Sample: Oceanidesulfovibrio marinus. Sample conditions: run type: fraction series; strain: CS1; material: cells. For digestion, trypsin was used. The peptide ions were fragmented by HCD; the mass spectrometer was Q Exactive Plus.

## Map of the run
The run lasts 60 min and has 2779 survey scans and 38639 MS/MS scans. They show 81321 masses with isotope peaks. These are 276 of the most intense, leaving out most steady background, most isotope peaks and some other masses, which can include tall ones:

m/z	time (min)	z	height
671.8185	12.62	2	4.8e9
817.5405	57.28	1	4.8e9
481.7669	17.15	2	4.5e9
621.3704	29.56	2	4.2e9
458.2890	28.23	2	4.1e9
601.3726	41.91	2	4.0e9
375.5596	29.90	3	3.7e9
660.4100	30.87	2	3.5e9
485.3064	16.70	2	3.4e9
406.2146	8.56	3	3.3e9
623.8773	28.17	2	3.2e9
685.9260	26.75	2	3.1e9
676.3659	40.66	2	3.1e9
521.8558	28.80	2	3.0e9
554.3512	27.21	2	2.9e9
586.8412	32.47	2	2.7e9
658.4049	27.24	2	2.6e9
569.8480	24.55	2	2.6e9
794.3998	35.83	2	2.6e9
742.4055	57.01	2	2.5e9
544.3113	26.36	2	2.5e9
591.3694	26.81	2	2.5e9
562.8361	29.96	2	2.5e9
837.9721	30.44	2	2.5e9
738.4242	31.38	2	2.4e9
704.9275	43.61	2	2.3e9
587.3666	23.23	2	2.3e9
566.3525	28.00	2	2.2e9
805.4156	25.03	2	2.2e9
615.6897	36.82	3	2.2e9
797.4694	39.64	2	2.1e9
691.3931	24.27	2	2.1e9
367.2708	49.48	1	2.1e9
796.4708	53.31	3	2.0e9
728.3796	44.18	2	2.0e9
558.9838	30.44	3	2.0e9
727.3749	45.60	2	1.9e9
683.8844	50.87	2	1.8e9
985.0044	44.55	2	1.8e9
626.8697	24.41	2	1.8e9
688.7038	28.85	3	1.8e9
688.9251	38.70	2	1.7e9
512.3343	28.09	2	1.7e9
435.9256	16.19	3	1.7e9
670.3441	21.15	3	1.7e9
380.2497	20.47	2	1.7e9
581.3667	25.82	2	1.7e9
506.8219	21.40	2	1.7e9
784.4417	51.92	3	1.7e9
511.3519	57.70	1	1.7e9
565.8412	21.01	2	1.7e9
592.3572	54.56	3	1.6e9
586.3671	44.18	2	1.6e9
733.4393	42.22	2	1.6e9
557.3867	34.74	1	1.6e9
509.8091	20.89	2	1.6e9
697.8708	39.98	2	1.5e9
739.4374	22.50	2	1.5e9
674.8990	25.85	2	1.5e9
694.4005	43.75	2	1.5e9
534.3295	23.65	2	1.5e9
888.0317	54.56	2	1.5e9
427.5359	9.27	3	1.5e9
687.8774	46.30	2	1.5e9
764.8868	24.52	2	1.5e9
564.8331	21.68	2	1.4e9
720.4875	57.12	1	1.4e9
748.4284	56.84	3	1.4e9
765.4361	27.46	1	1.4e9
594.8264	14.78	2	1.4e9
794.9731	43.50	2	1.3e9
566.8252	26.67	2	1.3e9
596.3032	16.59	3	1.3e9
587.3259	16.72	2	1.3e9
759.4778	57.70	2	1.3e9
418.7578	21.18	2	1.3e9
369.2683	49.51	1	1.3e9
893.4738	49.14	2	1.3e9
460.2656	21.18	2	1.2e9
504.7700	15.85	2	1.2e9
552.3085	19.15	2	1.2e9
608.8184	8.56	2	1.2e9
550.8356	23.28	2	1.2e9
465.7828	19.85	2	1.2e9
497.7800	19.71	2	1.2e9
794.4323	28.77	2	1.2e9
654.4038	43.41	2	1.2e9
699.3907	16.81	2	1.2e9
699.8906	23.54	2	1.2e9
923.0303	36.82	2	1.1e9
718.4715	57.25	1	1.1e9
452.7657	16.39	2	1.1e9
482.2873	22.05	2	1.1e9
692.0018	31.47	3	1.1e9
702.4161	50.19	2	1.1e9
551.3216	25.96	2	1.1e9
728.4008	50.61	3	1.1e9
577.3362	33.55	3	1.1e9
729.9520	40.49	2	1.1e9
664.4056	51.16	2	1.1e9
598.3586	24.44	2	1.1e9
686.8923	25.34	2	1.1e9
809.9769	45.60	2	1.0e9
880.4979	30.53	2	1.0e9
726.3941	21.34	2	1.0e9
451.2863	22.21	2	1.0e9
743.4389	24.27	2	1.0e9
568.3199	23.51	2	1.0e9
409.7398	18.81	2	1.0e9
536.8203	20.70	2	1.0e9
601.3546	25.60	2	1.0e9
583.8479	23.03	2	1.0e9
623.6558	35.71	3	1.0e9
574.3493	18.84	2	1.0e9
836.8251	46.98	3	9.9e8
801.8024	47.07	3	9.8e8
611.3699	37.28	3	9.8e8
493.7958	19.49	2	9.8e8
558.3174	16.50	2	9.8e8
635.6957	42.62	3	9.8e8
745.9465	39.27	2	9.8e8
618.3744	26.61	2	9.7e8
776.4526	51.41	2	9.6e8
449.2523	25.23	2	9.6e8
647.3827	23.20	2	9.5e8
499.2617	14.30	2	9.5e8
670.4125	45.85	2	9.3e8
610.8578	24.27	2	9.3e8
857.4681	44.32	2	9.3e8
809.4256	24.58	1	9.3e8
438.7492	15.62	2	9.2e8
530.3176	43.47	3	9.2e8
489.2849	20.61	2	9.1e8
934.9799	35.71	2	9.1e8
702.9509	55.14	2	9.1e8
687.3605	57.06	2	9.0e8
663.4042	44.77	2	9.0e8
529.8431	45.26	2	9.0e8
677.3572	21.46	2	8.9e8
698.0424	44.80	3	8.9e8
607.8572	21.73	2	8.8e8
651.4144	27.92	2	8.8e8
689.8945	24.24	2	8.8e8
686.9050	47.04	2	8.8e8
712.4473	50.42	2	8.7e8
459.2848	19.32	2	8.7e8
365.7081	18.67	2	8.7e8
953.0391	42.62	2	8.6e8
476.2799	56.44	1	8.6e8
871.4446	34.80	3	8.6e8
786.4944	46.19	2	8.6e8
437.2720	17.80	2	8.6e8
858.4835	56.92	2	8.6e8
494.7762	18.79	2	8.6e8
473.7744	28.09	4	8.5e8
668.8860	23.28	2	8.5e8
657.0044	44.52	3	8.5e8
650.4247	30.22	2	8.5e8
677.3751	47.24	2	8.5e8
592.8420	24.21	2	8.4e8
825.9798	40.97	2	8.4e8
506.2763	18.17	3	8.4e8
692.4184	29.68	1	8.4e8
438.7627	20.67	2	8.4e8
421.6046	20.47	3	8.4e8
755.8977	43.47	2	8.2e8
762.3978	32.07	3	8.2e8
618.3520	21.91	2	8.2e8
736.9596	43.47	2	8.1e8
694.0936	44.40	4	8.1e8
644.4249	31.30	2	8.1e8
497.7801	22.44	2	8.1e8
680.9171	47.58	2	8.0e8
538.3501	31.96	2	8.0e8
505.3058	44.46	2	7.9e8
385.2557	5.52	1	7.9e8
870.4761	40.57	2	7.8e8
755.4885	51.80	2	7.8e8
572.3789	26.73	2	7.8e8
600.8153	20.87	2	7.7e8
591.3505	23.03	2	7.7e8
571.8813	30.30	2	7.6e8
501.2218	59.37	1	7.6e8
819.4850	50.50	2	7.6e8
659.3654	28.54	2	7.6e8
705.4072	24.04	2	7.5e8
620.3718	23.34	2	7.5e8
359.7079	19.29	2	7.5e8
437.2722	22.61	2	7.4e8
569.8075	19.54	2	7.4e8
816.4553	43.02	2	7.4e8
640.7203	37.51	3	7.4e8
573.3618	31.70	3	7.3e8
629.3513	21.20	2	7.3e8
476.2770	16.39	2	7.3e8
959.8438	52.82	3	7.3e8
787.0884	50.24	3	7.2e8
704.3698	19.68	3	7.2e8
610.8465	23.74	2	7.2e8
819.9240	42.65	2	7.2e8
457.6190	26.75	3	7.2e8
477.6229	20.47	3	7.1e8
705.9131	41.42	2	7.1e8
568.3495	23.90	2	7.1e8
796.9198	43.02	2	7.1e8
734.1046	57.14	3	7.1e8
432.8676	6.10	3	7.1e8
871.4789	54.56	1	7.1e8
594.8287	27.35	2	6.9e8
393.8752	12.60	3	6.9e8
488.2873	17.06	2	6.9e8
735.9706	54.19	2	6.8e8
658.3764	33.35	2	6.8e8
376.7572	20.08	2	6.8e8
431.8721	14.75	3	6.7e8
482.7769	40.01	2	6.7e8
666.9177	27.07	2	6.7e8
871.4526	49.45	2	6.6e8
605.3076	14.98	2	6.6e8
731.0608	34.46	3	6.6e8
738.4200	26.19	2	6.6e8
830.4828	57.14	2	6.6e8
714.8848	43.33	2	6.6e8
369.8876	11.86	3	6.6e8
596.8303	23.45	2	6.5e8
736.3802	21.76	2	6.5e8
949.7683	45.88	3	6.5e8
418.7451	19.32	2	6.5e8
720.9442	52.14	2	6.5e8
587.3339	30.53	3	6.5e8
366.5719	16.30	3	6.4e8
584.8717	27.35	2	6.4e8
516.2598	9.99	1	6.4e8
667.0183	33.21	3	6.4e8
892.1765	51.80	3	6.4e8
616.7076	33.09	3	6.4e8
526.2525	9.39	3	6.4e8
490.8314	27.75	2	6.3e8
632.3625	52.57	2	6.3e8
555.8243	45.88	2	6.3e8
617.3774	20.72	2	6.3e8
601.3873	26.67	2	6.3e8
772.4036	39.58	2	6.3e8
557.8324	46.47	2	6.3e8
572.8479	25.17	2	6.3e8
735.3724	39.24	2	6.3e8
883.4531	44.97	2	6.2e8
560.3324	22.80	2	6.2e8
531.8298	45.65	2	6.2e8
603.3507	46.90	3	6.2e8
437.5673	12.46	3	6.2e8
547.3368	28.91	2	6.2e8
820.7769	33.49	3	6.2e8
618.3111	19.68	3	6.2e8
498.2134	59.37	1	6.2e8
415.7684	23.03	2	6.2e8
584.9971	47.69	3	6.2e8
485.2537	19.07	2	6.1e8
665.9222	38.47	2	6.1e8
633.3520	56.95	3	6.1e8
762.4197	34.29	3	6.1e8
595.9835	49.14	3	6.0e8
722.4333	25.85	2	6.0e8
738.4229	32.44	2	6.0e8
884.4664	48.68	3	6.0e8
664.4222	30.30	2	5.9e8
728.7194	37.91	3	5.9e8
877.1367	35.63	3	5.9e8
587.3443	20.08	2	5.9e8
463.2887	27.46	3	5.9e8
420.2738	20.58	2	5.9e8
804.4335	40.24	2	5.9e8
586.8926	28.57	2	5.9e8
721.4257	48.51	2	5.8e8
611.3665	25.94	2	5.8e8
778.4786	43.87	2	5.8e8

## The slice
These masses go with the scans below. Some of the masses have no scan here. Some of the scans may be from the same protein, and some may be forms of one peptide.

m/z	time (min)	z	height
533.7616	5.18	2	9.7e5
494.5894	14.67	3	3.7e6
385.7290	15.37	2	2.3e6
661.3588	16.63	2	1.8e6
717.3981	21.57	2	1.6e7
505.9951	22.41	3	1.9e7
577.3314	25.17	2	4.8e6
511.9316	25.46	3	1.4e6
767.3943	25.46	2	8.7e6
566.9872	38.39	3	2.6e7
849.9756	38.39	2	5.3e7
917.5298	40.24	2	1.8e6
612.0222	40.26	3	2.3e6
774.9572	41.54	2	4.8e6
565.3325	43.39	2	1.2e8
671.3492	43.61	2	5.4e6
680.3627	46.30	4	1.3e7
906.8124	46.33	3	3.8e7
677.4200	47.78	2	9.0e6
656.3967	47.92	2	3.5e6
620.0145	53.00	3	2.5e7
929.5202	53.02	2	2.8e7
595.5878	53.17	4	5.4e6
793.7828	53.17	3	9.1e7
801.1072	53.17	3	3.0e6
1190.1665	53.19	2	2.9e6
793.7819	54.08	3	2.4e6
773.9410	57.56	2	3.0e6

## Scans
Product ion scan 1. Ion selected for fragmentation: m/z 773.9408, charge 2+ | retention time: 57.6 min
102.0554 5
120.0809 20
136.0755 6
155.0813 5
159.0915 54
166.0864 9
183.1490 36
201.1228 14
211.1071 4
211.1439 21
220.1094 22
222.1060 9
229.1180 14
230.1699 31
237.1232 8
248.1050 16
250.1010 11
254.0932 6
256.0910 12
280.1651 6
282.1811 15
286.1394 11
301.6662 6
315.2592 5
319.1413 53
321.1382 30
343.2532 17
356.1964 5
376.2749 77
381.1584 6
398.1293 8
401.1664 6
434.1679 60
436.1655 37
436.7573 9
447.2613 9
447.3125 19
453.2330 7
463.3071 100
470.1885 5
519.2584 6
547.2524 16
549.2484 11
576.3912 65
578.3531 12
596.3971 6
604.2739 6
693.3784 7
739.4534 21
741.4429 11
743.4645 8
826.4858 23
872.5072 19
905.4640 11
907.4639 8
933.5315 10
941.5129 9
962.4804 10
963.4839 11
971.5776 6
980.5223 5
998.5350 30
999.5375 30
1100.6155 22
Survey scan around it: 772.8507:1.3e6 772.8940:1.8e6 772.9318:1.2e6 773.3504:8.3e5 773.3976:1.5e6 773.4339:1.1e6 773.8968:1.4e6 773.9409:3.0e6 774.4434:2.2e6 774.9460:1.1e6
Labelled peaks: whole tag (230.1699), b8 (1100.6155), imm(F) (120.0809), b6 (872.5072), b1 (343.2532), y1 (166.0864), y4 (447.2613), y2 (237.1232), b5 (743.4645), b7 (971.5776), b4 (596.3971), a1 (315.2592), imm(E) (102.0554)
Candidates, best first: {"(+229.16)-IPVGFEVEPIAF": "90%"}
From: Efflux RND transporter permease subunit (E8L03_19610, A0ABX6NJX9)

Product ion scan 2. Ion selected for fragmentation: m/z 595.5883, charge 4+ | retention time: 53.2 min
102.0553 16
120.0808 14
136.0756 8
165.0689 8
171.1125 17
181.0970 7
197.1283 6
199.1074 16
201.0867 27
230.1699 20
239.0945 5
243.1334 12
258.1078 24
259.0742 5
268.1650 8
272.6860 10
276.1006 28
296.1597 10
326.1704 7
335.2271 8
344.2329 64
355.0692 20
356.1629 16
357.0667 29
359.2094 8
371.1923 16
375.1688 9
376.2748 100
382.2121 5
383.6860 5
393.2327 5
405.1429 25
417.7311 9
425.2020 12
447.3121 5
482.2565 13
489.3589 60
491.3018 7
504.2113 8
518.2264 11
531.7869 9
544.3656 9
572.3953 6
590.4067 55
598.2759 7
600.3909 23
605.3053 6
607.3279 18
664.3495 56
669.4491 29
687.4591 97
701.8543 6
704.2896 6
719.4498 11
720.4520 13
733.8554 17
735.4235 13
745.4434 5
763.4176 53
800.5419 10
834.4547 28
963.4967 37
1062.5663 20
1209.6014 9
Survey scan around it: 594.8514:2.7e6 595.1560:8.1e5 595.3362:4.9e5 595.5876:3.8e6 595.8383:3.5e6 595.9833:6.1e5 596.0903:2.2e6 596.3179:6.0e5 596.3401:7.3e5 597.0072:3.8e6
Labelled peaks: y1 (376.2748), y4 (687.4591), y4 2+ (344.2329), y2 (489.3589), b4 (664.3495), y3 (590.4067), b5 (763.4176), b7 (963.4967), y4-H2O (669.4491), b6 (834.4547), int M(+15.99)Q (276.1006), int AE (201.0867), int M(+15.99)QE (405.1429), int QE (258.1078), whole tag (230.1699), b8 (1062.5663), b3 (607.3279), int VA (171.1125), imm(E) (102.0553), int PT (199.1074), int QEI (371.1923), a5 (735.4235), int EI (243.1334), int M(+15.99)QEI (518.2264), y5 (800.5419), b9 (1209.6014), int VM(+15.99)Q (375.1688), int EVM(+15.99)Q (504.2113), imm(Y) (136.0756), y4-H2O 2+ (335.2271), int PT-H2O (181.0970), y3-H2O (572.3953), b1 (393.2327)
Candidates, best first: {"(+229.16)-YVDGVAEVM(+15.99)QEILPTLK(+229.16)": "99%"}
From: Tripartite tricarboxylate transporter substrate binding protein (DQK91_02585, A0A6P1ZQS4)

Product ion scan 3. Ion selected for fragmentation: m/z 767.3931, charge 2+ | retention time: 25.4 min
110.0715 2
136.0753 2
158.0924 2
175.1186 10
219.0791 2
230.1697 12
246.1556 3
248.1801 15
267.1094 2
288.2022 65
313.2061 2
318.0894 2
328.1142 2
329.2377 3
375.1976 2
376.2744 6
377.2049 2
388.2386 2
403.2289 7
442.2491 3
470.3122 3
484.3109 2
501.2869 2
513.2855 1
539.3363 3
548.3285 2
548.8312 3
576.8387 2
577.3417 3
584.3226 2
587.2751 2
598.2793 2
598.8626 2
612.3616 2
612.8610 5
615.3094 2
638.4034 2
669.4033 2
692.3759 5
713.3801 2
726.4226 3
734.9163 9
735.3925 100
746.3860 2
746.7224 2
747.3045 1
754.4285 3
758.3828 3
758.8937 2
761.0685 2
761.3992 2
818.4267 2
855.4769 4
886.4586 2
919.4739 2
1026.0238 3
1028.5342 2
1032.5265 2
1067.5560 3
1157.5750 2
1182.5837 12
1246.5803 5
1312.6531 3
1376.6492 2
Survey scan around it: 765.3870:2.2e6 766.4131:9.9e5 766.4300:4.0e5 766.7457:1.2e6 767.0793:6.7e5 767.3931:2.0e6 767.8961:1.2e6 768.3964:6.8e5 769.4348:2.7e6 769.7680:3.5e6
Labelled peaks: prec-CH4SO 2+ (735.3925), y2 (288.2022), b10-CH4SO (1182.5837), whole tag (230.1697), y1 (175.1186), y3 (403.2289), b10 (1246.5803), b7-CH4SO (855.4769), prec-H2O 2+ (758.3828), b6-CH4SO (754.4285), b9-CH4SO (1067.5560), b2-CH4SO (442.2491), y5 (615.3094), b4-CH4SO (584.3226), y10 (1028.5342), b1 (377.2049), y11 (1157.5750), b7 (919.4739), b6 (818.4267), int PDD (328.1142), y8 (886.4586), y1-NH3 (158.0924), y5-NH3 (598.2793), b3-CH4SO (513.2855)
Candidates, best first: {"(+229.16)-M(+15.99)EAAGLTPDDIR": "99%"}
From: Phenylacetate--CoA ligase (E8L03_04180, A0ABX6NNG0)

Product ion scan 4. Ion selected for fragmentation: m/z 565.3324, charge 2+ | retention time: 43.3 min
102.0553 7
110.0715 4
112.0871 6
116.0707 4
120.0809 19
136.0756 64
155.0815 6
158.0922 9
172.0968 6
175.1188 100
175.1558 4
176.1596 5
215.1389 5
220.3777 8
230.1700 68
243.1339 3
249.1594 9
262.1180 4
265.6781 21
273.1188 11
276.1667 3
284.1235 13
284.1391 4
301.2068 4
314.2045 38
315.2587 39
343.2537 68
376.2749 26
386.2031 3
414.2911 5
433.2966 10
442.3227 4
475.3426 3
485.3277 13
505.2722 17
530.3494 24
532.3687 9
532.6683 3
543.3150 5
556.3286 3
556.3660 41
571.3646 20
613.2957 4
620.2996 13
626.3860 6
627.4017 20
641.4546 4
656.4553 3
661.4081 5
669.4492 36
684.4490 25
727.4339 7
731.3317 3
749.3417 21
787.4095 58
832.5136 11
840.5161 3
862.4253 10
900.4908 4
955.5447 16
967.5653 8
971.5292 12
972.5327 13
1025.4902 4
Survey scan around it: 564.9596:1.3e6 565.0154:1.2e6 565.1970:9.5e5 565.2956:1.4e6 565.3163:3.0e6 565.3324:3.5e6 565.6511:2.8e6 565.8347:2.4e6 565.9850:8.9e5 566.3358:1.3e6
Labelled peaks: y1 (175.1188), b1 (343.2537), whole tag (230.1700), y6 (787.4095), a1 (315.2587), b6 (955.5447), y2-NH3 (273.1188), y1-NH3 (158.0922), b4 (727.4339), b3 (626.3860), imm(R-NH3) (112.0871), int PWTLD (613.2957), prec-H2O 2+ (556.3286), y3-NH3 (386.2031), b5 (840.5161)
Candidates, best first: {"(+229.16)-LPWTLDR": "95%"}
From: Arylesterase (DQK91_21145, A0A6P1ZA64)

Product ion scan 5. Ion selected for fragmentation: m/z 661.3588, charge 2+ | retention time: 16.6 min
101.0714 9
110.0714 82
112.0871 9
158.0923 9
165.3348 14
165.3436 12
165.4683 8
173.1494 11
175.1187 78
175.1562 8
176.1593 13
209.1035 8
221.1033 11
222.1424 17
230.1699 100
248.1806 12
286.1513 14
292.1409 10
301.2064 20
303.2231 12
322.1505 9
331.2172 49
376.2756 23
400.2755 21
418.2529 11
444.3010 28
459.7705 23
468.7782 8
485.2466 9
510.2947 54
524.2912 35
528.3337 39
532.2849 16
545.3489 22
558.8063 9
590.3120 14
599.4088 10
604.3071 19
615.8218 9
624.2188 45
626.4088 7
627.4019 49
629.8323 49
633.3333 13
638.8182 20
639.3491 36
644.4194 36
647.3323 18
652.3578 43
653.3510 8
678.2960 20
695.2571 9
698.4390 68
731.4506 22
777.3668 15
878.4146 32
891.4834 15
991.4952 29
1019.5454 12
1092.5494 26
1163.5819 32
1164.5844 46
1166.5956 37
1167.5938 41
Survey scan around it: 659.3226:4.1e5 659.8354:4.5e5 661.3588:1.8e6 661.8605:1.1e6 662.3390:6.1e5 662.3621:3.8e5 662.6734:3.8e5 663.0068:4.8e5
Labelled peaks: whole tag (230.1699), y1 (175.1187), b1 (331.2172), prec-H2O 2+ (652.3578), b4 (644.4194), y7 (878.4146), y8 (991.4952), b2 (444.3010), b3 (545.3489), b5 (731.4506), y5 (678.2960), b6 (891.4834), y6 (777.3668), y2-NH3 (286.1513), b7 (1019.5454), a1 (303.2231), y1-NH3 (158.0923), imm(Q) (101.0714), imm(R-NH3) (112.0871), b4-H2O (626.4088)
Candidates, best first: {"(+229.16)-TLTVSC(+57.02)QQR": "99%"}
From: Efflux RND transporter permease subunit (E8L03_19610, A0ABX6NJX9)

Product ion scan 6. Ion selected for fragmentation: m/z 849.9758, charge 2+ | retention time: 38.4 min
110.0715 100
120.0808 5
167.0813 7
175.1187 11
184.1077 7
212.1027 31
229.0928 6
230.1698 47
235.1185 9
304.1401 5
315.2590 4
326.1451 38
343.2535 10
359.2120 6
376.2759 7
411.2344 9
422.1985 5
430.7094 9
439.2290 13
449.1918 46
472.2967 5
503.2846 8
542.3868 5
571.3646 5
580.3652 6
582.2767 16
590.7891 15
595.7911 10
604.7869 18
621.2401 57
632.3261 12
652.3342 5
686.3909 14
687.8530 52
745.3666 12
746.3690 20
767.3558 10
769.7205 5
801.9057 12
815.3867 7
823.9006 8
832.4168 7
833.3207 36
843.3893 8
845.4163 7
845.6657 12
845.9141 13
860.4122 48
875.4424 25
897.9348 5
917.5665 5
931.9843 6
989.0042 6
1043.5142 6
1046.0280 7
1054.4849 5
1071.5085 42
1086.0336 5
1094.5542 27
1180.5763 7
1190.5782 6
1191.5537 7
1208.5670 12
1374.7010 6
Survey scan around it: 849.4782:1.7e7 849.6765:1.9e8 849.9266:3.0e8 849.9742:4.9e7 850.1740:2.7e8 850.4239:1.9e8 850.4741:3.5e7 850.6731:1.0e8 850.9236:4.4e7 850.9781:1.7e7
Labelled peaks: whole tag (230.1698), b4 (686.3909), y1 (376.2759), b1 (359.2120), y3 (580.3652), b2 (472.2967), imm(F) (120.0808), b3 (571.3646)
Candidates, best first: {"(+229.16)-EIVDYQAAGFK(+229.16)": "90%"}
From: Tripartite tricarboxylate transporter substrate binding protein (DQK91_02585, A0A6P1ZQS4)
Likely interfering peptide: (+229.16)-LC(+57.02)ENNPNHPNNIFIDAIK(+229.16)PDGDNC(+57.02)R, 4+, precursor 849.67. Ions: y1 (175.1187), y3 (449.1918), b2 (503.2846), y5 (621.2401), b3 (632.3261), b4 (746.3690), y7 (833.3207), b5 (860.4122), b7 (1071.5085), y8 (1190.5782), b8 (1208.5670), y10 (1374.7010)

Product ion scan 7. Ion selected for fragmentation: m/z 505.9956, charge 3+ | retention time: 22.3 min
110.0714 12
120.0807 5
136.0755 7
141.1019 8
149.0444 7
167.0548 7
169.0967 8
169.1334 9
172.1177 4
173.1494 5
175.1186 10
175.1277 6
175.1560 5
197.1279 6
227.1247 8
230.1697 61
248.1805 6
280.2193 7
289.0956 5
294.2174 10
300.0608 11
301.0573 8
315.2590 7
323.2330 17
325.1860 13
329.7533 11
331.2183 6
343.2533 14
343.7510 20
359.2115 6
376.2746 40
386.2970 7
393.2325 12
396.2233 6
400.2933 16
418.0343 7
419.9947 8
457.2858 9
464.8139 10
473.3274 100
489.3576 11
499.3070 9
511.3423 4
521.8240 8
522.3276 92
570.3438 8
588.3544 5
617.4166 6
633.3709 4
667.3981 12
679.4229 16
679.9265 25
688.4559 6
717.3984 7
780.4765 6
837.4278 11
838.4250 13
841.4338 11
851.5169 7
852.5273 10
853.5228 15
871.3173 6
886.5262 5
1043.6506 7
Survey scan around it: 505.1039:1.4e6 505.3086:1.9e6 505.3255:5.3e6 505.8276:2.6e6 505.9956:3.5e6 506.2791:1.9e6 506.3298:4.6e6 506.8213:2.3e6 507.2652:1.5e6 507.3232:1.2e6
Labelled peaks: y2 (473.3274), b5 2+ (522.3276), whole tag (230.1697), y1 (376.2746), b2 2+ (343.7510), b3 2+ (400.2933), b4 2+ (464.8139), b1 2+ (294.2174), y3-H2O (570.3438), y4 (717.3984), b5 (1043.6506), y3 (588.3544)
Candidates, best first: {"(+229.16)-K(+229.16)VIEDPK(+229.16)": "99%"}
From: Tripartite tricarboxylate transporter substrate binding protein (DQK91_02585, A0A6P1ZQS4)

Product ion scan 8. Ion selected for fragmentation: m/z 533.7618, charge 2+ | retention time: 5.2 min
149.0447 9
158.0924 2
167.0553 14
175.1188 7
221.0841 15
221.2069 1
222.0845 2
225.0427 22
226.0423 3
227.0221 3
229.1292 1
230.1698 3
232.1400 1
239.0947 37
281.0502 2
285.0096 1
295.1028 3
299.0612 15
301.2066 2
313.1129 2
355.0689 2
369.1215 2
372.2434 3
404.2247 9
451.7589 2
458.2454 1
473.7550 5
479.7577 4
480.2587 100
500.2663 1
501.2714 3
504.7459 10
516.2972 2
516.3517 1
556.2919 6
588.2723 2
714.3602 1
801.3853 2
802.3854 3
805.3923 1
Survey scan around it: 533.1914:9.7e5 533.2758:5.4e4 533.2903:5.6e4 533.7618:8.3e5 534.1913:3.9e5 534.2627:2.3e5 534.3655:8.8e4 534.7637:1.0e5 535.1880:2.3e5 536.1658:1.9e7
Labelled peaks: no ion series assigned
Candidates, best first: no confident match

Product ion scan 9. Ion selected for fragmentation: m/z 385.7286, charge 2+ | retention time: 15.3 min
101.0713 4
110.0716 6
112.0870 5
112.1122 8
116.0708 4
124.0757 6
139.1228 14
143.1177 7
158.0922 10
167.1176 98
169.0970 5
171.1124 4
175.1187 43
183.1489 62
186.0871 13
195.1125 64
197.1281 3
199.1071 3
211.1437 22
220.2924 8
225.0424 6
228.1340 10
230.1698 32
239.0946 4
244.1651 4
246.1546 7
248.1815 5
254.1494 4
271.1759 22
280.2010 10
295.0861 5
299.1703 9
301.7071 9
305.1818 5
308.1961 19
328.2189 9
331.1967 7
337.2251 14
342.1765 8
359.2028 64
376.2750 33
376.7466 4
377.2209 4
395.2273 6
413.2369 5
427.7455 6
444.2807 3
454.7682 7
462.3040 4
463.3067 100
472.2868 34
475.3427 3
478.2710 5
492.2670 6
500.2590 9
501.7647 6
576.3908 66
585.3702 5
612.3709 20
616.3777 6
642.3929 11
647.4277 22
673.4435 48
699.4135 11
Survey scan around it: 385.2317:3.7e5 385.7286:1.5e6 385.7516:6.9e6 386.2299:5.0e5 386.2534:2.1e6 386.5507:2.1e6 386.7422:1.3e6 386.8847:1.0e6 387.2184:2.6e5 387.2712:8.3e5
Labelled peaks: y3 (359.2028), y1 (175.1187), y4 (472.2868), a4 (271.1759), b3 (186.0871), y6 (642.3929), y7 (699.4135), y4-NH3 2+ (228.1340), a3 (158.0922), b4 (299.1703), y3-NH3 (342.1765), y5 (585.3702), imm(R-NH3) (112.0870), a2 (101.0713)
Candidates, best first: {"AGGLLPSR": "99%"}
From: Mandelate racemase/muconate lactonizing enzyme family protein (E8L03_20610, A0ABX6NKR6)

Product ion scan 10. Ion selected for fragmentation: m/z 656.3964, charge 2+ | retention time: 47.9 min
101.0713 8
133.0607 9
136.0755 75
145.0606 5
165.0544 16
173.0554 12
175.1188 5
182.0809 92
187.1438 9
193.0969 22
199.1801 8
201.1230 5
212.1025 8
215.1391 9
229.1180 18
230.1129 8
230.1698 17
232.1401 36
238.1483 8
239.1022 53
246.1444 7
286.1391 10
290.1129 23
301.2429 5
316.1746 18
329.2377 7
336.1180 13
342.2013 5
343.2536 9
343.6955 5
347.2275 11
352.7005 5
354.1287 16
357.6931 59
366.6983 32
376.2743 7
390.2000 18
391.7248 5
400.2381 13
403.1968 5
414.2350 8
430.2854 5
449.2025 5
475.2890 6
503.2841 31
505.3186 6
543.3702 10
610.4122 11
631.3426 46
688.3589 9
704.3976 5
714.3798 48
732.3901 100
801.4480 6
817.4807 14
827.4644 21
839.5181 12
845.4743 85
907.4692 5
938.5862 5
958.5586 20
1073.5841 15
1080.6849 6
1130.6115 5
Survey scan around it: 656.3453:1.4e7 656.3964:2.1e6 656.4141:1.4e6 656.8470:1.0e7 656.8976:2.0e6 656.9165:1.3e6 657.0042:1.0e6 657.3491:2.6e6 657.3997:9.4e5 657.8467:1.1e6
Labelled peaks: y2-NH3 (229.1180), whole tag (230.1698), b6 (839.5181), b4 (610.4122), y1 (133.0607), b1 (343.2536), imm(Q) (101.0713), y2 (246.1444), b7 (938.5862)
Candidates, best first: {"(+229.16)-LPGITQVQLN": "70%", "none of these": "30%"}
From: General secretion pathway protein GspE (E8L03_18290, A0ABX6NL46), if the peptide is right

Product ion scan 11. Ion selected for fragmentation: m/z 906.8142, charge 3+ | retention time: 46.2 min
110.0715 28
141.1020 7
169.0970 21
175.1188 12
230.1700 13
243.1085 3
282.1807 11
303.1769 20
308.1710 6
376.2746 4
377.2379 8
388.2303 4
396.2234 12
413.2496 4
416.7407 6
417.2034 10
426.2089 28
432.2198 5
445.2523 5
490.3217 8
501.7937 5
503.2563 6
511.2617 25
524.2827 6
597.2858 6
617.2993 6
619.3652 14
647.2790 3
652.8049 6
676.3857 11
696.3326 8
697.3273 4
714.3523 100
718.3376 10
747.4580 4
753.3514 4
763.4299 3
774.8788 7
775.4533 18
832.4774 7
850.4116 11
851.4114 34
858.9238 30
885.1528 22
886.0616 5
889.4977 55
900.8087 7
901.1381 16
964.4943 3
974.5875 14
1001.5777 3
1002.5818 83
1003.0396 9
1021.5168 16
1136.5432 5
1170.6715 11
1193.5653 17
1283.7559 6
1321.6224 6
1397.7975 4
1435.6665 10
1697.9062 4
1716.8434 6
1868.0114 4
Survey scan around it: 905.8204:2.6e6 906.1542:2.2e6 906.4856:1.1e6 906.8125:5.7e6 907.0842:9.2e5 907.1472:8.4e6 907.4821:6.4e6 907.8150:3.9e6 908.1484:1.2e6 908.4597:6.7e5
Labelled peaks: y7 (714.3523), b8 (1002.5818), b7 (889.4977), y8 (851.4114), y17 2+ (858.9238), imm(H) (110.0715), y8 2+ (426.2089), y10 2+ (511.2617), int PA (169.0970), y3 (303.1769), b5 (775.4533), y12 (1193.5653), prec-NH3 3+ (901.1381), y10 (1021.5168), a8 (974.5875), b3 (619.3652), whole tag (230.1700), int PALN (396.2234), y1 (175.1188), b10 (1170.6715), int IPA (282.1807), b4 (676.3857), y17-NH3 2+ (850.4116), y8-H2O 2+ (417.2034), y14 (1435.6665), y14 2+ (718.3376), b18 2+ (1003.0396), b1 (377.2379), b2 (490.3217), b6 (832.4774), prec-H2O 3+ (900.8087), int PA-CO (141.1020), y15 2+ (774.8788), int GIH (308.1710), y12 2+ (597.2858), y17 (1716.8434), y13-NH3 2+ (652.8049), y5 (503.2563), int PALNQ (524.2827), b11 (1283.7559), y13 (1321.6224), y6 (617.2993), y4 (432.2198), y11 (1136.5432), y7-NH3 (697.3273), b15 (1697.9062), b12 (1397.7975), b17 (1868.0114), a5 (747.4580), int NQ (243.1085), y9 (964.4943)
Candidates, best first: {"(+229.16)-FLEGVGGIPALNQGDGIHPNAEGAR": "99%"}
From: Arylesterase (DQK91_21145, A0A6P1ZA64)

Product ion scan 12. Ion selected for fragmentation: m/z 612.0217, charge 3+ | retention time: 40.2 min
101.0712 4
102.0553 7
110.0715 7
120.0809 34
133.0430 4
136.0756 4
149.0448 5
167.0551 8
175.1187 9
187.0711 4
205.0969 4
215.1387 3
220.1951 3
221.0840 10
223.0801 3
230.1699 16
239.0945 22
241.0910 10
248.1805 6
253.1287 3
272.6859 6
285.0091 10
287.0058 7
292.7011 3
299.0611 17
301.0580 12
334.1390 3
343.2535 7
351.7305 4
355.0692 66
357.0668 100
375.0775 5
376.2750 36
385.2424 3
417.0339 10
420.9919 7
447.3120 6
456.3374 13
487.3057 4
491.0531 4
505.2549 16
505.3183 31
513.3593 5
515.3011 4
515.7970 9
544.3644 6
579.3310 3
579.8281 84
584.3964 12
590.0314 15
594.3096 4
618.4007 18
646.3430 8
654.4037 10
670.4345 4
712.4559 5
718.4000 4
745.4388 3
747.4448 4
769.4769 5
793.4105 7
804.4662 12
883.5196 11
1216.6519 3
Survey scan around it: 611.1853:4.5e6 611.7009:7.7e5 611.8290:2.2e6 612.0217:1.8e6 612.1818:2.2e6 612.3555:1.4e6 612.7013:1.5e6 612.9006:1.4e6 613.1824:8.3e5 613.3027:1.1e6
Labelled peaks: y1 (376.2750), imm(F) (120.0809), y2 (505.3183), y3 (618.4007), whole tag (230.1699), b2 (456.3374), y5 (804.4662), b3 (584.3964), b6 (883.5196), b1 (343.2535), imm(E) (102.0553), b4 (712.4559), b5 (769.4769), y4 (747.4448), y2-H2O (487.3057), imm(Q) (101.0712), b9 (1216.6519), int FGE (334.1390)
Candidates, best first: {"(+229.16)-LIQQGNFGEIEK(+229.16)": "99%"}
From: TRAP transporter small permease (E8L03_15760, A0ABX6NKZ6)

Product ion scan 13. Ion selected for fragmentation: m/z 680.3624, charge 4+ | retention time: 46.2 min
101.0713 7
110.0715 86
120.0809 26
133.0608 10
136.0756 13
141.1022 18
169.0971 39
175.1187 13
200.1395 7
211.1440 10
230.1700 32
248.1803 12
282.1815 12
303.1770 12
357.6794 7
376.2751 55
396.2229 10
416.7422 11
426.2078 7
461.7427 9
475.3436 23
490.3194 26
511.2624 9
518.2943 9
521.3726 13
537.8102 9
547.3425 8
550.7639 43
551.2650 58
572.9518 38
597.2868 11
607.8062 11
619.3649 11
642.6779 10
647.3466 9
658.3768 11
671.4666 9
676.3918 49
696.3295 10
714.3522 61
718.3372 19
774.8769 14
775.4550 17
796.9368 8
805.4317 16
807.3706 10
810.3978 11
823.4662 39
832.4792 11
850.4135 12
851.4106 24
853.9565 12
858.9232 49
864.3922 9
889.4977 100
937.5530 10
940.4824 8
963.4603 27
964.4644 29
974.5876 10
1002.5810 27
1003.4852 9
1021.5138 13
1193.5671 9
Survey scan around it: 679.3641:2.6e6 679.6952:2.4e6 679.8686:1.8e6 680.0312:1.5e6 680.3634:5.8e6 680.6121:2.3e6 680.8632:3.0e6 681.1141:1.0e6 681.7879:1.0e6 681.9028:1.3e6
The same neutral mass as scan 11, in a different charge state and at about the same time. The peaks in common include that scan's y8 2+, y10, y10 2+, y12, y12 2+, y14 2+, y15 2+ and y17 2+.
Labelled peaks: b7 (889.4977), imm(H) (110.0715), y7 (714.3522), y17 2+ (858.9232), b4 (676.3918), int PA (169.0971), y17 3+ (572.9518), whole tag (230.1700), b8 (1002.5810), b2 (490.3194), imm(F) (120.0809), y8 (851.4106), y14 2+ (718.3372), int PA-CO (141.1022), b5 (775.4550), y15 2+ (774.8769), y1 (175.1187), y10 (1021.5138), y3 (303.1770), int IPA (282.1815), y17-NH3 2+ (850.4135), b6 (832.4792), b3 (619.3649), b4-H2O (658.3768), y12 2+ (597.2868), y16 2+ (810.3978), int PALN (396.2229), a8 (974.5876), int IP (211.1440), y10 2+ (511.2624), y12 (1193.5671), y8 2+ (426.2078), imm(Q) (101.0713), y7 2+ (357.6794)
Candidates, best first: {"(+229.16)-FLEGVGGIPALNQGDGIHPNAEGAR": "99%"}
From: Arylesterase (DQK91_21145, A0A6P1ZA64)

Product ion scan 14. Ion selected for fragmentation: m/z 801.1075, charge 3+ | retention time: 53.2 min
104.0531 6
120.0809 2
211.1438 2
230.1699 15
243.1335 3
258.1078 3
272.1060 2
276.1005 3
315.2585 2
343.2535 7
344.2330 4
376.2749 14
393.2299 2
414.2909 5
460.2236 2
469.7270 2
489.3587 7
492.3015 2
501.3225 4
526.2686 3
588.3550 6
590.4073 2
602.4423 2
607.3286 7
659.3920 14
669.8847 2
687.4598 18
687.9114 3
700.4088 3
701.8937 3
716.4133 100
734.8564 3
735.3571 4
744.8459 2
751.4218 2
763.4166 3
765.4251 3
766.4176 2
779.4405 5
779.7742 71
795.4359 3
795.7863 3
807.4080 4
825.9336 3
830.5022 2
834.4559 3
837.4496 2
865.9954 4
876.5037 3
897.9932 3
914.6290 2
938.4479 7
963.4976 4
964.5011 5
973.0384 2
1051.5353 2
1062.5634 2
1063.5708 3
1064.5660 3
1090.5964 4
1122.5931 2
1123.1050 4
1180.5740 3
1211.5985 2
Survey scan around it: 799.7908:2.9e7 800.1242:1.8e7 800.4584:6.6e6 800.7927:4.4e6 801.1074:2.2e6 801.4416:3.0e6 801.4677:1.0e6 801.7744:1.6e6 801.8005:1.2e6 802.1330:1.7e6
Against scan 2, this peptide measures about 21.98 Da heavier. Shared peaks include scan 2's b6, b7, b8, y1, y2, y3, y4 and y4 2+.
Labelled peaks: prec-CH4SO 3+ (779.7742), y4 (687.4598), whole tag (230.1699), y1 (376.2749), y2 (489.3587), b3 (607.3286), imm(M) (104.0531), b7 13C (964.5011), b7 (963.4976), y4 2+ (344.2330), y14-CH4SO 2+ (865.9954), prec-NH3 3+ (795.4359), b5 (763.4166), y14 2+ (897.9932), b6 (834.4559), b1 (393.2299), b8 (1062.5634), y3 (590.4073), b2 (492.3015)
Candidates, best first: {"(+229.16)-YVDGVAEVM(+15.99)QEILPTLK(+229.16) and a sodium ion in place of a proton (+21.982 Da), position not fixed by the fragments": "90%"}
From: Tripartite tricarboxylate transporter substrate binding protein (DQK91_02585, A0A6P1ZQS4)

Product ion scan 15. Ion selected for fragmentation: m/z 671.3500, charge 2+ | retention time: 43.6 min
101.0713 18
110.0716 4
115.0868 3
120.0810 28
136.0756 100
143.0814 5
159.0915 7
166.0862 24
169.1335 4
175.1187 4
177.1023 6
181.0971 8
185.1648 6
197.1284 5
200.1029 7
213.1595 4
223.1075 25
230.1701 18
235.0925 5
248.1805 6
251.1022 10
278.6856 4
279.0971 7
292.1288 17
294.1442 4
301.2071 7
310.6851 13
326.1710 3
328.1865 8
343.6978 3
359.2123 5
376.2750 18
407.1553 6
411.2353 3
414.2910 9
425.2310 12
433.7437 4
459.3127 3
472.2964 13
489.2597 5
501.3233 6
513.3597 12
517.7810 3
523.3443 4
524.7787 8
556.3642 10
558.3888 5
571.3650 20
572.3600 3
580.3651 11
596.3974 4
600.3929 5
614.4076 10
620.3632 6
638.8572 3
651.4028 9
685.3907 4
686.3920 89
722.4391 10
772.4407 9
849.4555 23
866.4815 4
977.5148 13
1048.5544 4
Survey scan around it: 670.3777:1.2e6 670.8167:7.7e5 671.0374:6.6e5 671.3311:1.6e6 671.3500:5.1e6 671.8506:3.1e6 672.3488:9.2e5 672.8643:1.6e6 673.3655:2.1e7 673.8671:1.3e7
Relative to scan 6, this peptide measures about 357.25 Da lighter. Shared peaks include scan 6's b1, b2, b3 and b4. Moved by the same mass: scan 6's y3 to 223.1075 (y2 here).
Labelled peaks: imm(Y) (136.0756), b4 (686.3920), imm(F) (120.0810), y2 (223.1075), y1 (166.0862), b5 (849.4555), b3 (571.3650), whole tag (230.1701), imm(Q) (101.0713), int YQ (292.1288), b6 (977.5148), b2 (472.2964), int DY-CO (251.1022), int IVD (328.1865), int QA (200.1029), int DY (279.0971), int IV-CO (185.1648), int DYQ (407.1553), int AA (143.0814), b1 (359.2123), b7 (1048.5544), y3 (294.1442), int IV (213.1595), int AA-CO (115.0868)
Candidates, best first: {"(+229.16)-EIVDYQAAGF": "99%"}
From: Tripartite tricarboxylate transporter substrate binding protein (DQK91_02585, A0A6P1ZQS4)

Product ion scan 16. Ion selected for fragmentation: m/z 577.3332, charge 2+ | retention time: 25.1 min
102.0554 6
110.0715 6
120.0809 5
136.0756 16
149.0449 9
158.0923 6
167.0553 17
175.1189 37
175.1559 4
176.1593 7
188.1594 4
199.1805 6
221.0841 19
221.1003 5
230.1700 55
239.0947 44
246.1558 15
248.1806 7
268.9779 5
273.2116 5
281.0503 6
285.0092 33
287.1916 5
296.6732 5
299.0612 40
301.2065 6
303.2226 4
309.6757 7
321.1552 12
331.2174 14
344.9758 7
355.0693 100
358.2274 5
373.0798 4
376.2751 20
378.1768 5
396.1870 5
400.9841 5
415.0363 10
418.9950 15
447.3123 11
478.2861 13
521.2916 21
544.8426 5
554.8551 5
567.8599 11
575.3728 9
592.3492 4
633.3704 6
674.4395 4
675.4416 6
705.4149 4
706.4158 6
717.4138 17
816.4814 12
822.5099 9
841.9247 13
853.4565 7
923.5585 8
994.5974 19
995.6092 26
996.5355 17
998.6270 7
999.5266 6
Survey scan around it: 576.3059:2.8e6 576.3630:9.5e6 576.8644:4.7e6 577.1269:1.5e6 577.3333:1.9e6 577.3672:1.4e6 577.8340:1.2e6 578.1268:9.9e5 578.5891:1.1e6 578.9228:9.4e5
Labelled peaks: whole tag (230.1700), y1 (175.1189), b3 (521.2916), b5 (717.4138), imm(Y) (136.0756), y2-NH3 (321.1552), b6 (816.4814), y7 (853.4565), y5 (633.3704), b1 (301.2065), y1-NH3 (158.0923), b2 (358.2274), a1 (273.2116)
Candidates, best first: {"(+229.16)-AGYPVVYR": "99%"}
From: Tripartite tricarboxylate transporter substrate binding protein (DQK91_02585, A0A6P1ZQS4)

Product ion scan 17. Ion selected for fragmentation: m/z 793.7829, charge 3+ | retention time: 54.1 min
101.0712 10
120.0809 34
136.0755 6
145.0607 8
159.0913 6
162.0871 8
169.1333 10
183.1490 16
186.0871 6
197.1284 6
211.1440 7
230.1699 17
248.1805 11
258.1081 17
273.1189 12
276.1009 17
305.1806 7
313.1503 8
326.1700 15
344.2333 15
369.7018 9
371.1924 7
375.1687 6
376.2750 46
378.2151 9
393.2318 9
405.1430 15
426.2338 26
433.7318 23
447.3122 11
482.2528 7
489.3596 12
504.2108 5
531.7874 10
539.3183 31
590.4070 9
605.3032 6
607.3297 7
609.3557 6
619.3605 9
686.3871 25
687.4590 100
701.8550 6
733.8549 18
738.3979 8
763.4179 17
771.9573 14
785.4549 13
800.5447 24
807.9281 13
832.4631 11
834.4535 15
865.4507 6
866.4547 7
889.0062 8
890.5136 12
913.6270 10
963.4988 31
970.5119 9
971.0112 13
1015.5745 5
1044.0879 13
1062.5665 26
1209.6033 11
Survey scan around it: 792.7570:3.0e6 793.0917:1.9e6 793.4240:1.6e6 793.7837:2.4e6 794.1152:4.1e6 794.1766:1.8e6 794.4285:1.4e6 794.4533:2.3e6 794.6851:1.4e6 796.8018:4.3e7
Same neutral mass as scan 2, in a different charge state. Recurring here: that scan's b8, b9, y1, y2, y3, y4, y4 2+ and y5.
Labelled peaks: y4 (687.4590), y1 (376.2750), b7 (963.4988), b8 (1062.5665), y5 (800.5447), whole tag (230.1699), b5 (763.4179), y4 2+ (344.2333), b6 (834.4535), int M(+15.99)QE (405.1430), y2 (489.3596), b9 (1209.6033), imm(Q) (101.0712), y6 (913.6270), b1 (393.2318), y3 (590.4070), b3 (607.3297), int QEI (371.1924), imm(Y) (136.0755), int VM(+15.99)Q (375.1687), int EVM(+15.99)Q (504.2108)
Candidates, best first: {"(+229.16)-YVDGVAEVM(+15.99)QEILPTLK(+229.16)": "99%"}
From: Tripartite tricarboxylate transporter substrate binding protein (DQK91_02585, A0A6P1ZQS4)

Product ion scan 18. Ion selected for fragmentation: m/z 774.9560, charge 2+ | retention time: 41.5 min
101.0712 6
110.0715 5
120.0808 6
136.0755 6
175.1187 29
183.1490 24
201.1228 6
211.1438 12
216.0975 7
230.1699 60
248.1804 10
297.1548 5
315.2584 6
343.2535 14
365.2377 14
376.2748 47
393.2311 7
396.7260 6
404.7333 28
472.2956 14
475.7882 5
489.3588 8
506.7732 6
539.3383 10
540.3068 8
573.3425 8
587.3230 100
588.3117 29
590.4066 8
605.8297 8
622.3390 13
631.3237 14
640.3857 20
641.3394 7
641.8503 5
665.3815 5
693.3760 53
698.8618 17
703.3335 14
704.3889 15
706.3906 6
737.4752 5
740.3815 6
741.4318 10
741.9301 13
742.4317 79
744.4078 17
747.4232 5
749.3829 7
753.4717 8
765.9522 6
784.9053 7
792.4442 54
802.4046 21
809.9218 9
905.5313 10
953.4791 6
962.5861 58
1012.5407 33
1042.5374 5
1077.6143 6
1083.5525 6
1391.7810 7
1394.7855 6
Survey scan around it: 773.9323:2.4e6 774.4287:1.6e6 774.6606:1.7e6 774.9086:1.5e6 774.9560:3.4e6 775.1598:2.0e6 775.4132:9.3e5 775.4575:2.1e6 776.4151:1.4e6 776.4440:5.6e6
Labelled peaks: b3 (587.3230), whole tag (230.1699), y6 (962.5861), y1 (376.2748), b2 (472.2956), b1 (343.2535), y2 (489.3588), y3 (590.4066), a1 (315.2584), prec-H2O 2+ (765.9522), imm(Q) (101.0712), imm(F) (120.0808), y7 (1077.6143), b7-H2O (1042.5374), y4 (737.4752)
Candidates, best first: {"(+229.16)-LEDPQFTIK(+229.16)": "99%"}
From: Efflux RND transporter permease subunit (E8L03_19610, A0ABX6NJX9)

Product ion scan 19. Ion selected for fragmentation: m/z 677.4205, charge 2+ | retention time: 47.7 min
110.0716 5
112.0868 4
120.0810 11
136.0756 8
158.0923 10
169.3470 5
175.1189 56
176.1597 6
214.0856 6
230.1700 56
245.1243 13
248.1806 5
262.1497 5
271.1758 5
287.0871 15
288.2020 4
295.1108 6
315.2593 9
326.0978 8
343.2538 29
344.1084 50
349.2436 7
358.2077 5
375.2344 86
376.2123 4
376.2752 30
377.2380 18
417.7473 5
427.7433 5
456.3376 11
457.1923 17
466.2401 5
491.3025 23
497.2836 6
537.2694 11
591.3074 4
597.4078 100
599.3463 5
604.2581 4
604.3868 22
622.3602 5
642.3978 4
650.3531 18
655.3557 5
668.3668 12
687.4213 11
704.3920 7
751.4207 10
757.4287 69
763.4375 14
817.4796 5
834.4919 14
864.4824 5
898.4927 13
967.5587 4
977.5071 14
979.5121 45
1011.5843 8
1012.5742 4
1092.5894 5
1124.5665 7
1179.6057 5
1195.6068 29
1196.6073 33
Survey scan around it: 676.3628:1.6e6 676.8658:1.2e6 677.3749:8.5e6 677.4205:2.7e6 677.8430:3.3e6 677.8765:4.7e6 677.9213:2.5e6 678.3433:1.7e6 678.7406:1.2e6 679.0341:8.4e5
Labelled peaks: y5 (597.4078), b5 (757.4287), whole tag (230.1700), y1 (175.1189), b1 (343.2538), y8 (898.4927), b2 (456.3376), y1-NH3 (158.0923), a1 (315.2593), y9 (1011.5843), y9-H2O 2+ (497.2836), y2-NH3 (271.1758), b4 (642.3978), b7 (967.5587), y2 (288.2020), imm(R-NH3) (112.0868)
Candidates, best first: {"(+229.16)-LIGEDPLVLR": "99%"}
From: Efflux RND transporter permease subunit (E8L03_19610, A0ABX6NJX9)
Likely interfering peptide: (+229.16)-FC(+57.02)IITDLSR, 2+, precursor 677.37. Ions: y2 (262.1497), y3 (375.2344), b2 (537.2694), y5 (591.3074), b3 (650.3531), y6 (704.3920), b4 (763.4375), y7 (817.4796), b5 (864.4824), y8 (977.5071), b6 (979.5121), b7 (1092.5894)

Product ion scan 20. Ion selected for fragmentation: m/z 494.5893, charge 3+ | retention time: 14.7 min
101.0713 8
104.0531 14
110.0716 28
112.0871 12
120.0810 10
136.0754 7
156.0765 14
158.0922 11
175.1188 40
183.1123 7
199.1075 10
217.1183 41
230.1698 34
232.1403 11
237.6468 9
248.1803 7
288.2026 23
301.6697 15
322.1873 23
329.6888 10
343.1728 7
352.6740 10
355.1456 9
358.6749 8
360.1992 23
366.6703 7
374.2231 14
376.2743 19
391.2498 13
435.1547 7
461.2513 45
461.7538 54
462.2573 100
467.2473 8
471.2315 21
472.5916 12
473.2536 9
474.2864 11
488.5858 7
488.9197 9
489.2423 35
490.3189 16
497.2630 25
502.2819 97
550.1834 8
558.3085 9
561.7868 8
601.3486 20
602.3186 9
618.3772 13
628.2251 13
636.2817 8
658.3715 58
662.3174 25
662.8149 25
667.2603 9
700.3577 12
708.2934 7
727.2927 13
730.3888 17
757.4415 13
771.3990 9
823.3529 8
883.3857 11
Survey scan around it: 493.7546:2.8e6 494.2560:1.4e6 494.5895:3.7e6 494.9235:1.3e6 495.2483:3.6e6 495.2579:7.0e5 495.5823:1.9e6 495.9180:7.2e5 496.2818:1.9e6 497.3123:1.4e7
Labelled peaks: no ion series assigned
Candidates, best first: no confident match

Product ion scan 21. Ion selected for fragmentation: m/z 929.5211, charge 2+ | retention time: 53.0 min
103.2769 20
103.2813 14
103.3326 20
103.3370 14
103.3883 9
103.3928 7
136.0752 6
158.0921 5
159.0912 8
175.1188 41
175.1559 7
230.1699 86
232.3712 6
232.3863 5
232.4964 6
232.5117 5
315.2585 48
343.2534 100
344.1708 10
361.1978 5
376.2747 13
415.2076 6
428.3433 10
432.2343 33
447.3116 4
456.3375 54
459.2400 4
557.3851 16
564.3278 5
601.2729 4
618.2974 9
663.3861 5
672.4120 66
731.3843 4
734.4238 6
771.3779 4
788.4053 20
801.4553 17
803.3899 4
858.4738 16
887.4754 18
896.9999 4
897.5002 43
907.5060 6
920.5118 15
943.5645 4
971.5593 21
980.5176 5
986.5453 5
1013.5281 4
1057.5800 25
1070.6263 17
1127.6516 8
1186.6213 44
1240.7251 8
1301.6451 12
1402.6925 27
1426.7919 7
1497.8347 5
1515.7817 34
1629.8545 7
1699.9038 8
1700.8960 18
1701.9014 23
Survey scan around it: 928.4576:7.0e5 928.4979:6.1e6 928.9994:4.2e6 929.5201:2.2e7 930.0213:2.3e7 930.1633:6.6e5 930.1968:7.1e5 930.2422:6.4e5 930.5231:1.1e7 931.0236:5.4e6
Labelled peaks: b1 (343.2534), whole tag (230.1699), b4 (672.4120), b2 (456.3375), a1 (315.2585), y11 (1186.6213), y1 (175.1188), y14 (1515.7817), y3 (432.2343), y13 (1402.6925), y10 (1057.5800), b7 (971.5593), y7 (788.4053), y8 (887.4754), b8 (1070.6263), b5 (801.4553), b6 (858.4738), b3 (557.3851), prec-H2O 2+ (920.5118), y12 (1301.6451), a2 (428.3433), y2-NH3 (344.1708), y5 (618.2974), imm(W) (159.0912), b10 (1240.7251), b9 (1127.6516), b12 (1426.7919), y3-NH3 (415.2076), y1-NH3 (158.0921), y2 (361.1978), b13 (1497.8347), a7 (943.5645), y6 (731.3843), y5-NH3 (601.2729), y7-NH3 (771.3779)
Candidates, best first: {"(+229.16)-IITDEGIVGLGEAWR": "99%"}
From: Mandelate racemase/muconate lactonizing enzyme family protein (E8L03_20610, A0ABX6NKR6)

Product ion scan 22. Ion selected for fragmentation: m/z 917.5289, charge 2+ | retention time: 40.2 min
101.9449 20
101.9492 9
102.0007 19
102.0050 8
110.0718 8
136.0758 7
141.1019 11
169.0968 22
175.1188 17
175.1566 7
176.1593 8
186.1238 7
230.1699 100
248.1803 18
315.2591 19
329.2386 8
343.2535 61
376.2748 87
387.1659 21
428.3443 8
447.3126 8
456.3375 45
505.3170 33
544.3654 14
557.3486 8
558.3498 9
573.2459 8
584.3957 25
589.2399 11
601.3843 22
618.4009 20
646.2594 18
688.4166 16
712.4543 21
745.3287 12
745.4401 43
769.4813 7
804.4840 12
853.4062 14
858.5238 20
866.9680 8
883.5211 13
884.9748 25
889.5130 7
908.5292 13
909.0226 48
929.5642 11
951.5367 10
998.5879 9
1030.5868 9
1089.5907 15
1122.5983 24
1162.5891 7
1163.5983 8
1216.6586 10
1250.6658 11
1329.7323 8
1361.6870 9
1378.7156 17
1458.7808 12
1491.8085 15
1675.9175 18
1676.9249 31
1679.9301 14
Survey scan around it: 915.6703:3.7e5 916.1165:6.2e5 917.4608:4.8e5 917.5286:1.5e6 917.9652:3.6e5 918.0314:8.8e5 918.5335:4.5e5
Same neutral mass as scan 12, in a different charge state and at about the same time. Recurring here: scan 12's b3, b4, b5, b6, b9, y1, y2 and y3.
Labelled peaks: whole tag (230.1699), y1 (376.2748), b1 (343.2535), b2 (456.3375), y2 (505.3170), b3 (584.3957), y8 (1122.5983), b4 (712.4543), y3 (618.4009), a1 (315.2591), y10 (1378.7156), y11 (1491.8085), b6 (883.5211), prec-H2O 2+ (908.5292), b11 (1458.7808), y9 (1250.6658), y6 (951.5367), b9 (1216.6586), y10-NH3 (1361.6870), b7 (1030.5868), b10 (1329.7323), a2 (428.3443), b5 (769.4813)
Candidates, best first: {"(+229.16)-LIQQGNFGEIEK(+229.16)": "99%"}
From: TRAP transporter small permease (E8L03_15760, A0ABX6NKZ6)

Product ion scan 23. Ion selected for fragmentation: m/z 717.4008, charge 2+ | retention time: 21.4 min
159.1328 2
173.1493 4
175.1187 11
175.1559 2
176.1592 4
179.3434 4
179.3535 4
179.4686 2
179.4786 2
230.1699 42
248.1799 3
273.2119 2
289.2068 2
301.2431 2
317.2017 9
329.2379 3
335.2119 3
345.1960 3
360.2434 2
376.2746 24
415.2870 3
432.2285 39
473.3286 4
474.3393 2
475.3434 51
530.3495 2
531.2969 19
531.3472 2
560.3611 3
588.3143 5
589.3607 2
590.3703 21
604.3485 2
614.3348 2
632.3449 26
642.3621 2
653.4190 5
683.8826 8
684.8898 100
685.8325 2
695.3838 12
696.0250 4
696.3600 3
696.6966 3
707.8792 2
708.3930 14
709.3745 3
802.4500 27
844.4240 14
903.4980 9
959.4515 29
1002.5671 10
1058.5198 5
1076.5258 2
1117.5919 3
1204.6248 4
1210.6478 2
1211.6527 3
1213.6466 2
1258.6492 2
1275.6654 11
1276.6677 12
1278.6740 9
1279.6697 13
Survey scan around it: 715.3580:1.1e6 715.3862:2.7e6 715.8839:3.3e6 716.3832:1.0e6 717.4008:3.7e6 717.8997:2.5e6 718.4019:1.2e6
Labelled peaks: y2 (475.3434), whole tag (230.1699), b2 (432.2285), b7 (959.4515), y5 (802.4500), b4 (632.3449), y1 (376.2746), y3 (590.3703), b3 (531.2969), prec-H2O 2+ (708.3930), b6 (844.4240), y7 (1002.5671), b1 (317.2017), y6 (903.4980), b8 (1058.5198), y8 (1117.5919), a4 (604.3485), b4-H2O (614.3348), a1 (289.2068)
Candidates, best first: {"(+229.16)-SDVTPDDVK(+229.16)": "99%"}
From: Flagellum-specific ATP synthase FliI (fliI, A0A6P1ZC09)

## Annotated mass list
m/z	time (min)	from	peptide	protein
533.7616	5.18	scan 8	unknown	-
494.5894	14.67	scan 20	unknown	-
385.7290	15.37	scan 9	AGGLLPSR	Mandelate racemase/muconate lactonizing enzyme family protein (A0ABX6NKR6)
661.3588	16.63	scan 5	(+229.16)-TLTVSC(+57.02)QQR	Efflux RND transporter permease subunit (A0ABX6NJX9)
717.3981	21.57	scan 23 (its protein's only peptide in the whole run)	(+229.16)-SDVTPDDVK(+229.16)	fliI (rests on one peptide)
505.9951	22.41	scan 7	(+229.16)-K(+229.16)VIEDPK(+229.16)	Tripartite tricarboxylate transporter substrate binding protein (A0A6P1ZQS4)
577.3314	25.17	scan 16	(+229.16)-AGYPVVYR	Tripartite tricarboxylate transporter substrate binding protein (A0A6P1ZQS4)
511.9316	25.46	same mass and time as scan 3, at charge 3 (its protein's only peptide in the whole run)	(+229.16)-M(+15.99)EAAGLTPDDIR	Phenylacetate--CoA ligase (A0ABX6NNG0) (rests on one peptide)
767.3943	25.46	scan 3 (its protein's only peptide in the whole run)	(+229.16)-M(+15.99)EAAGLTPDDIR	Phenylacetate--CoA ligase (A0ABX6NNG0) (rests on one peptide)
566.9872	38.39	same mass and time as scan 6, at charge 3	(+229.16)-EIVDYQAAGFK(+229.16)	Tripartite tricarboxylate transporter substrate binding protein (A0A6P1ZQS4)
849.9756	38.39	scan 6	(+229.16)-EIVDYQAAGFK(+229.16)	Tripartite tricarboxylate transporter substrate binding protein (A0A6P1ZQS4)
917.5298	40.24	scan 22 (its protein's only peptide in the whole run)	(+229.16)-LIQQGNFGEIEK(+229.16)	TRAP transporter small permease (A0ABX6NKZ6) (rests on one peptide)
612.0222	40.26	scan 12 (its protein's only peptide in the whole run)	(+229.16)-LIQQGNFGEIEK(+229.16)	TRAP transporter small permease (A0ABX6NKZ6) (rests on one peptide)
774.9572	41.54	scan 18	(+229.16)-LEDPQFTIK(+229.16)	Efflux RND transporter permease subunit (A0ABX6NJX9)
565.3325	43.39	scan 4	(+229.16)-LPWTLDR	Arylesterase (A0A6P1ZA64)
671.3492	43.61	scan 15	(+229.16)-EIVDYQAAGF	Tripartite tricarboxylate transporter substrate binding protein (A0A6P1ZQS4)
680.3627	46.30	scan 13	(+229.16)-FLEGVGGIPALNQGDGIHPNAEGAR	Arylesterase (A0A6P1ZA64)
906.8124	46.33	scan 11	(+229.16)-FLEGVGGIPALNQGDGIHPNAEGAR	Arylesterase (A0A6P1ZA64)
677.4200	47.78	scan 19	(+229.16)-LIGEDPLVLR	Efflux RND transporter permease subunit (A0ABX6NJX9)
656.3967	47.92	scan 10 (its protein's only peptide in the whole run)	(+229.16)-LPGITQVQLN (uncertain)	General secretion pathway protein GspE (A0ABX6NL46), if the peptide is right (rests on one peptide)
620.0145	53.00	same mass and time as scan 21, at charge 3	(+229.16)-IITDEGIVGLGEAWR	Mandelate racemase/muconate lactonizing enzyme family protein (A0ABX6NKR6)
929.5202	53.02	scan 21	(+229.16)-IITDEGIVGLGEAWR	Mandelate racemase/muconate lactonizing enzyme family protein (A0ABX6NKR6)
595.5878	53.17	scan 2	(+229.16)-YVDGVAEVM(+15.99)QEILPTLK(+229.16)	Tripartite tricarboxylate transporter substrate binding protein (A0A6P1ZQS4)
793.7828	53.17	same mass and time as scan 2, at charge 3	(+229.16)-YVDGVAEVM(+15.99)QEILPTLK(+229.16)	Tripartite tricarboxylate transporter substrate binding protein (A0A6P1ZQS4)
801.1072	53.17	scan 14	(+229.16)-YVDGVAEVM(+15.99)QEILPTLK(+229.16) with a sodium ion in place of a proton (+21.982 Da); the site is not settled	Tripartite tricarboxylate transporter substrate binding protein (A0A6P1ZQS4)
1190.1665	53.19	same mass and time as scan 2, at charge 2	(+229.16)-YVDGVAEVM(+15.99)QEILPTLK(+229.16)	Tripartite tricarboxylate transporter substrate binding protein (A0A6P1ZQS4)
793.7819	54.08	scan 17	(+229.16)-YVDGVAEVM(+15.99)QEILPTLK(+229.16)	Tripartite tricarboxylate transporter substrate binding protein (A0A6P1ZQS4)
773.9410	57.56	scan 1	(+229.16)-IPVGFEVEPIAF	Efflux RND transporter permease subunit (A0ABX6NJX9)

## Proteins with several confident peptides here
- Scans 1, 5, 18 and 19: 4 peptides of Efflux RND transporter permease subunit (E8L03_19610, A0ABX6NJX9). These scans cover residues 35-43, 316-327, 667-676 and 805-813 of its 1034 residues.
- Scans 2, 6, 7, 14, 15, 16 and 17: 5 peptides of Tripartite tricarboxylate transporter substrate binding protein (DQK91_02585, A0A6P1ZQS4). These scans cover residues 259-276, 284-291 and 299-315 of its 316 residues.
- Scans 4, 11 and 13: 2 peptides of Arylesterase (DQK91_21145, A0A6P1ZA64). These scans cover residues 60-66 and 146-170 of its 194 residues.
- Scans 9 and 21: 2 peptides of Mandelate racemase/muconate lactonizing enzyme family protein (E8L03_20610, A0ABX6NKR6). These scans cover residues 38-52 and 269-276 of its 363 residues.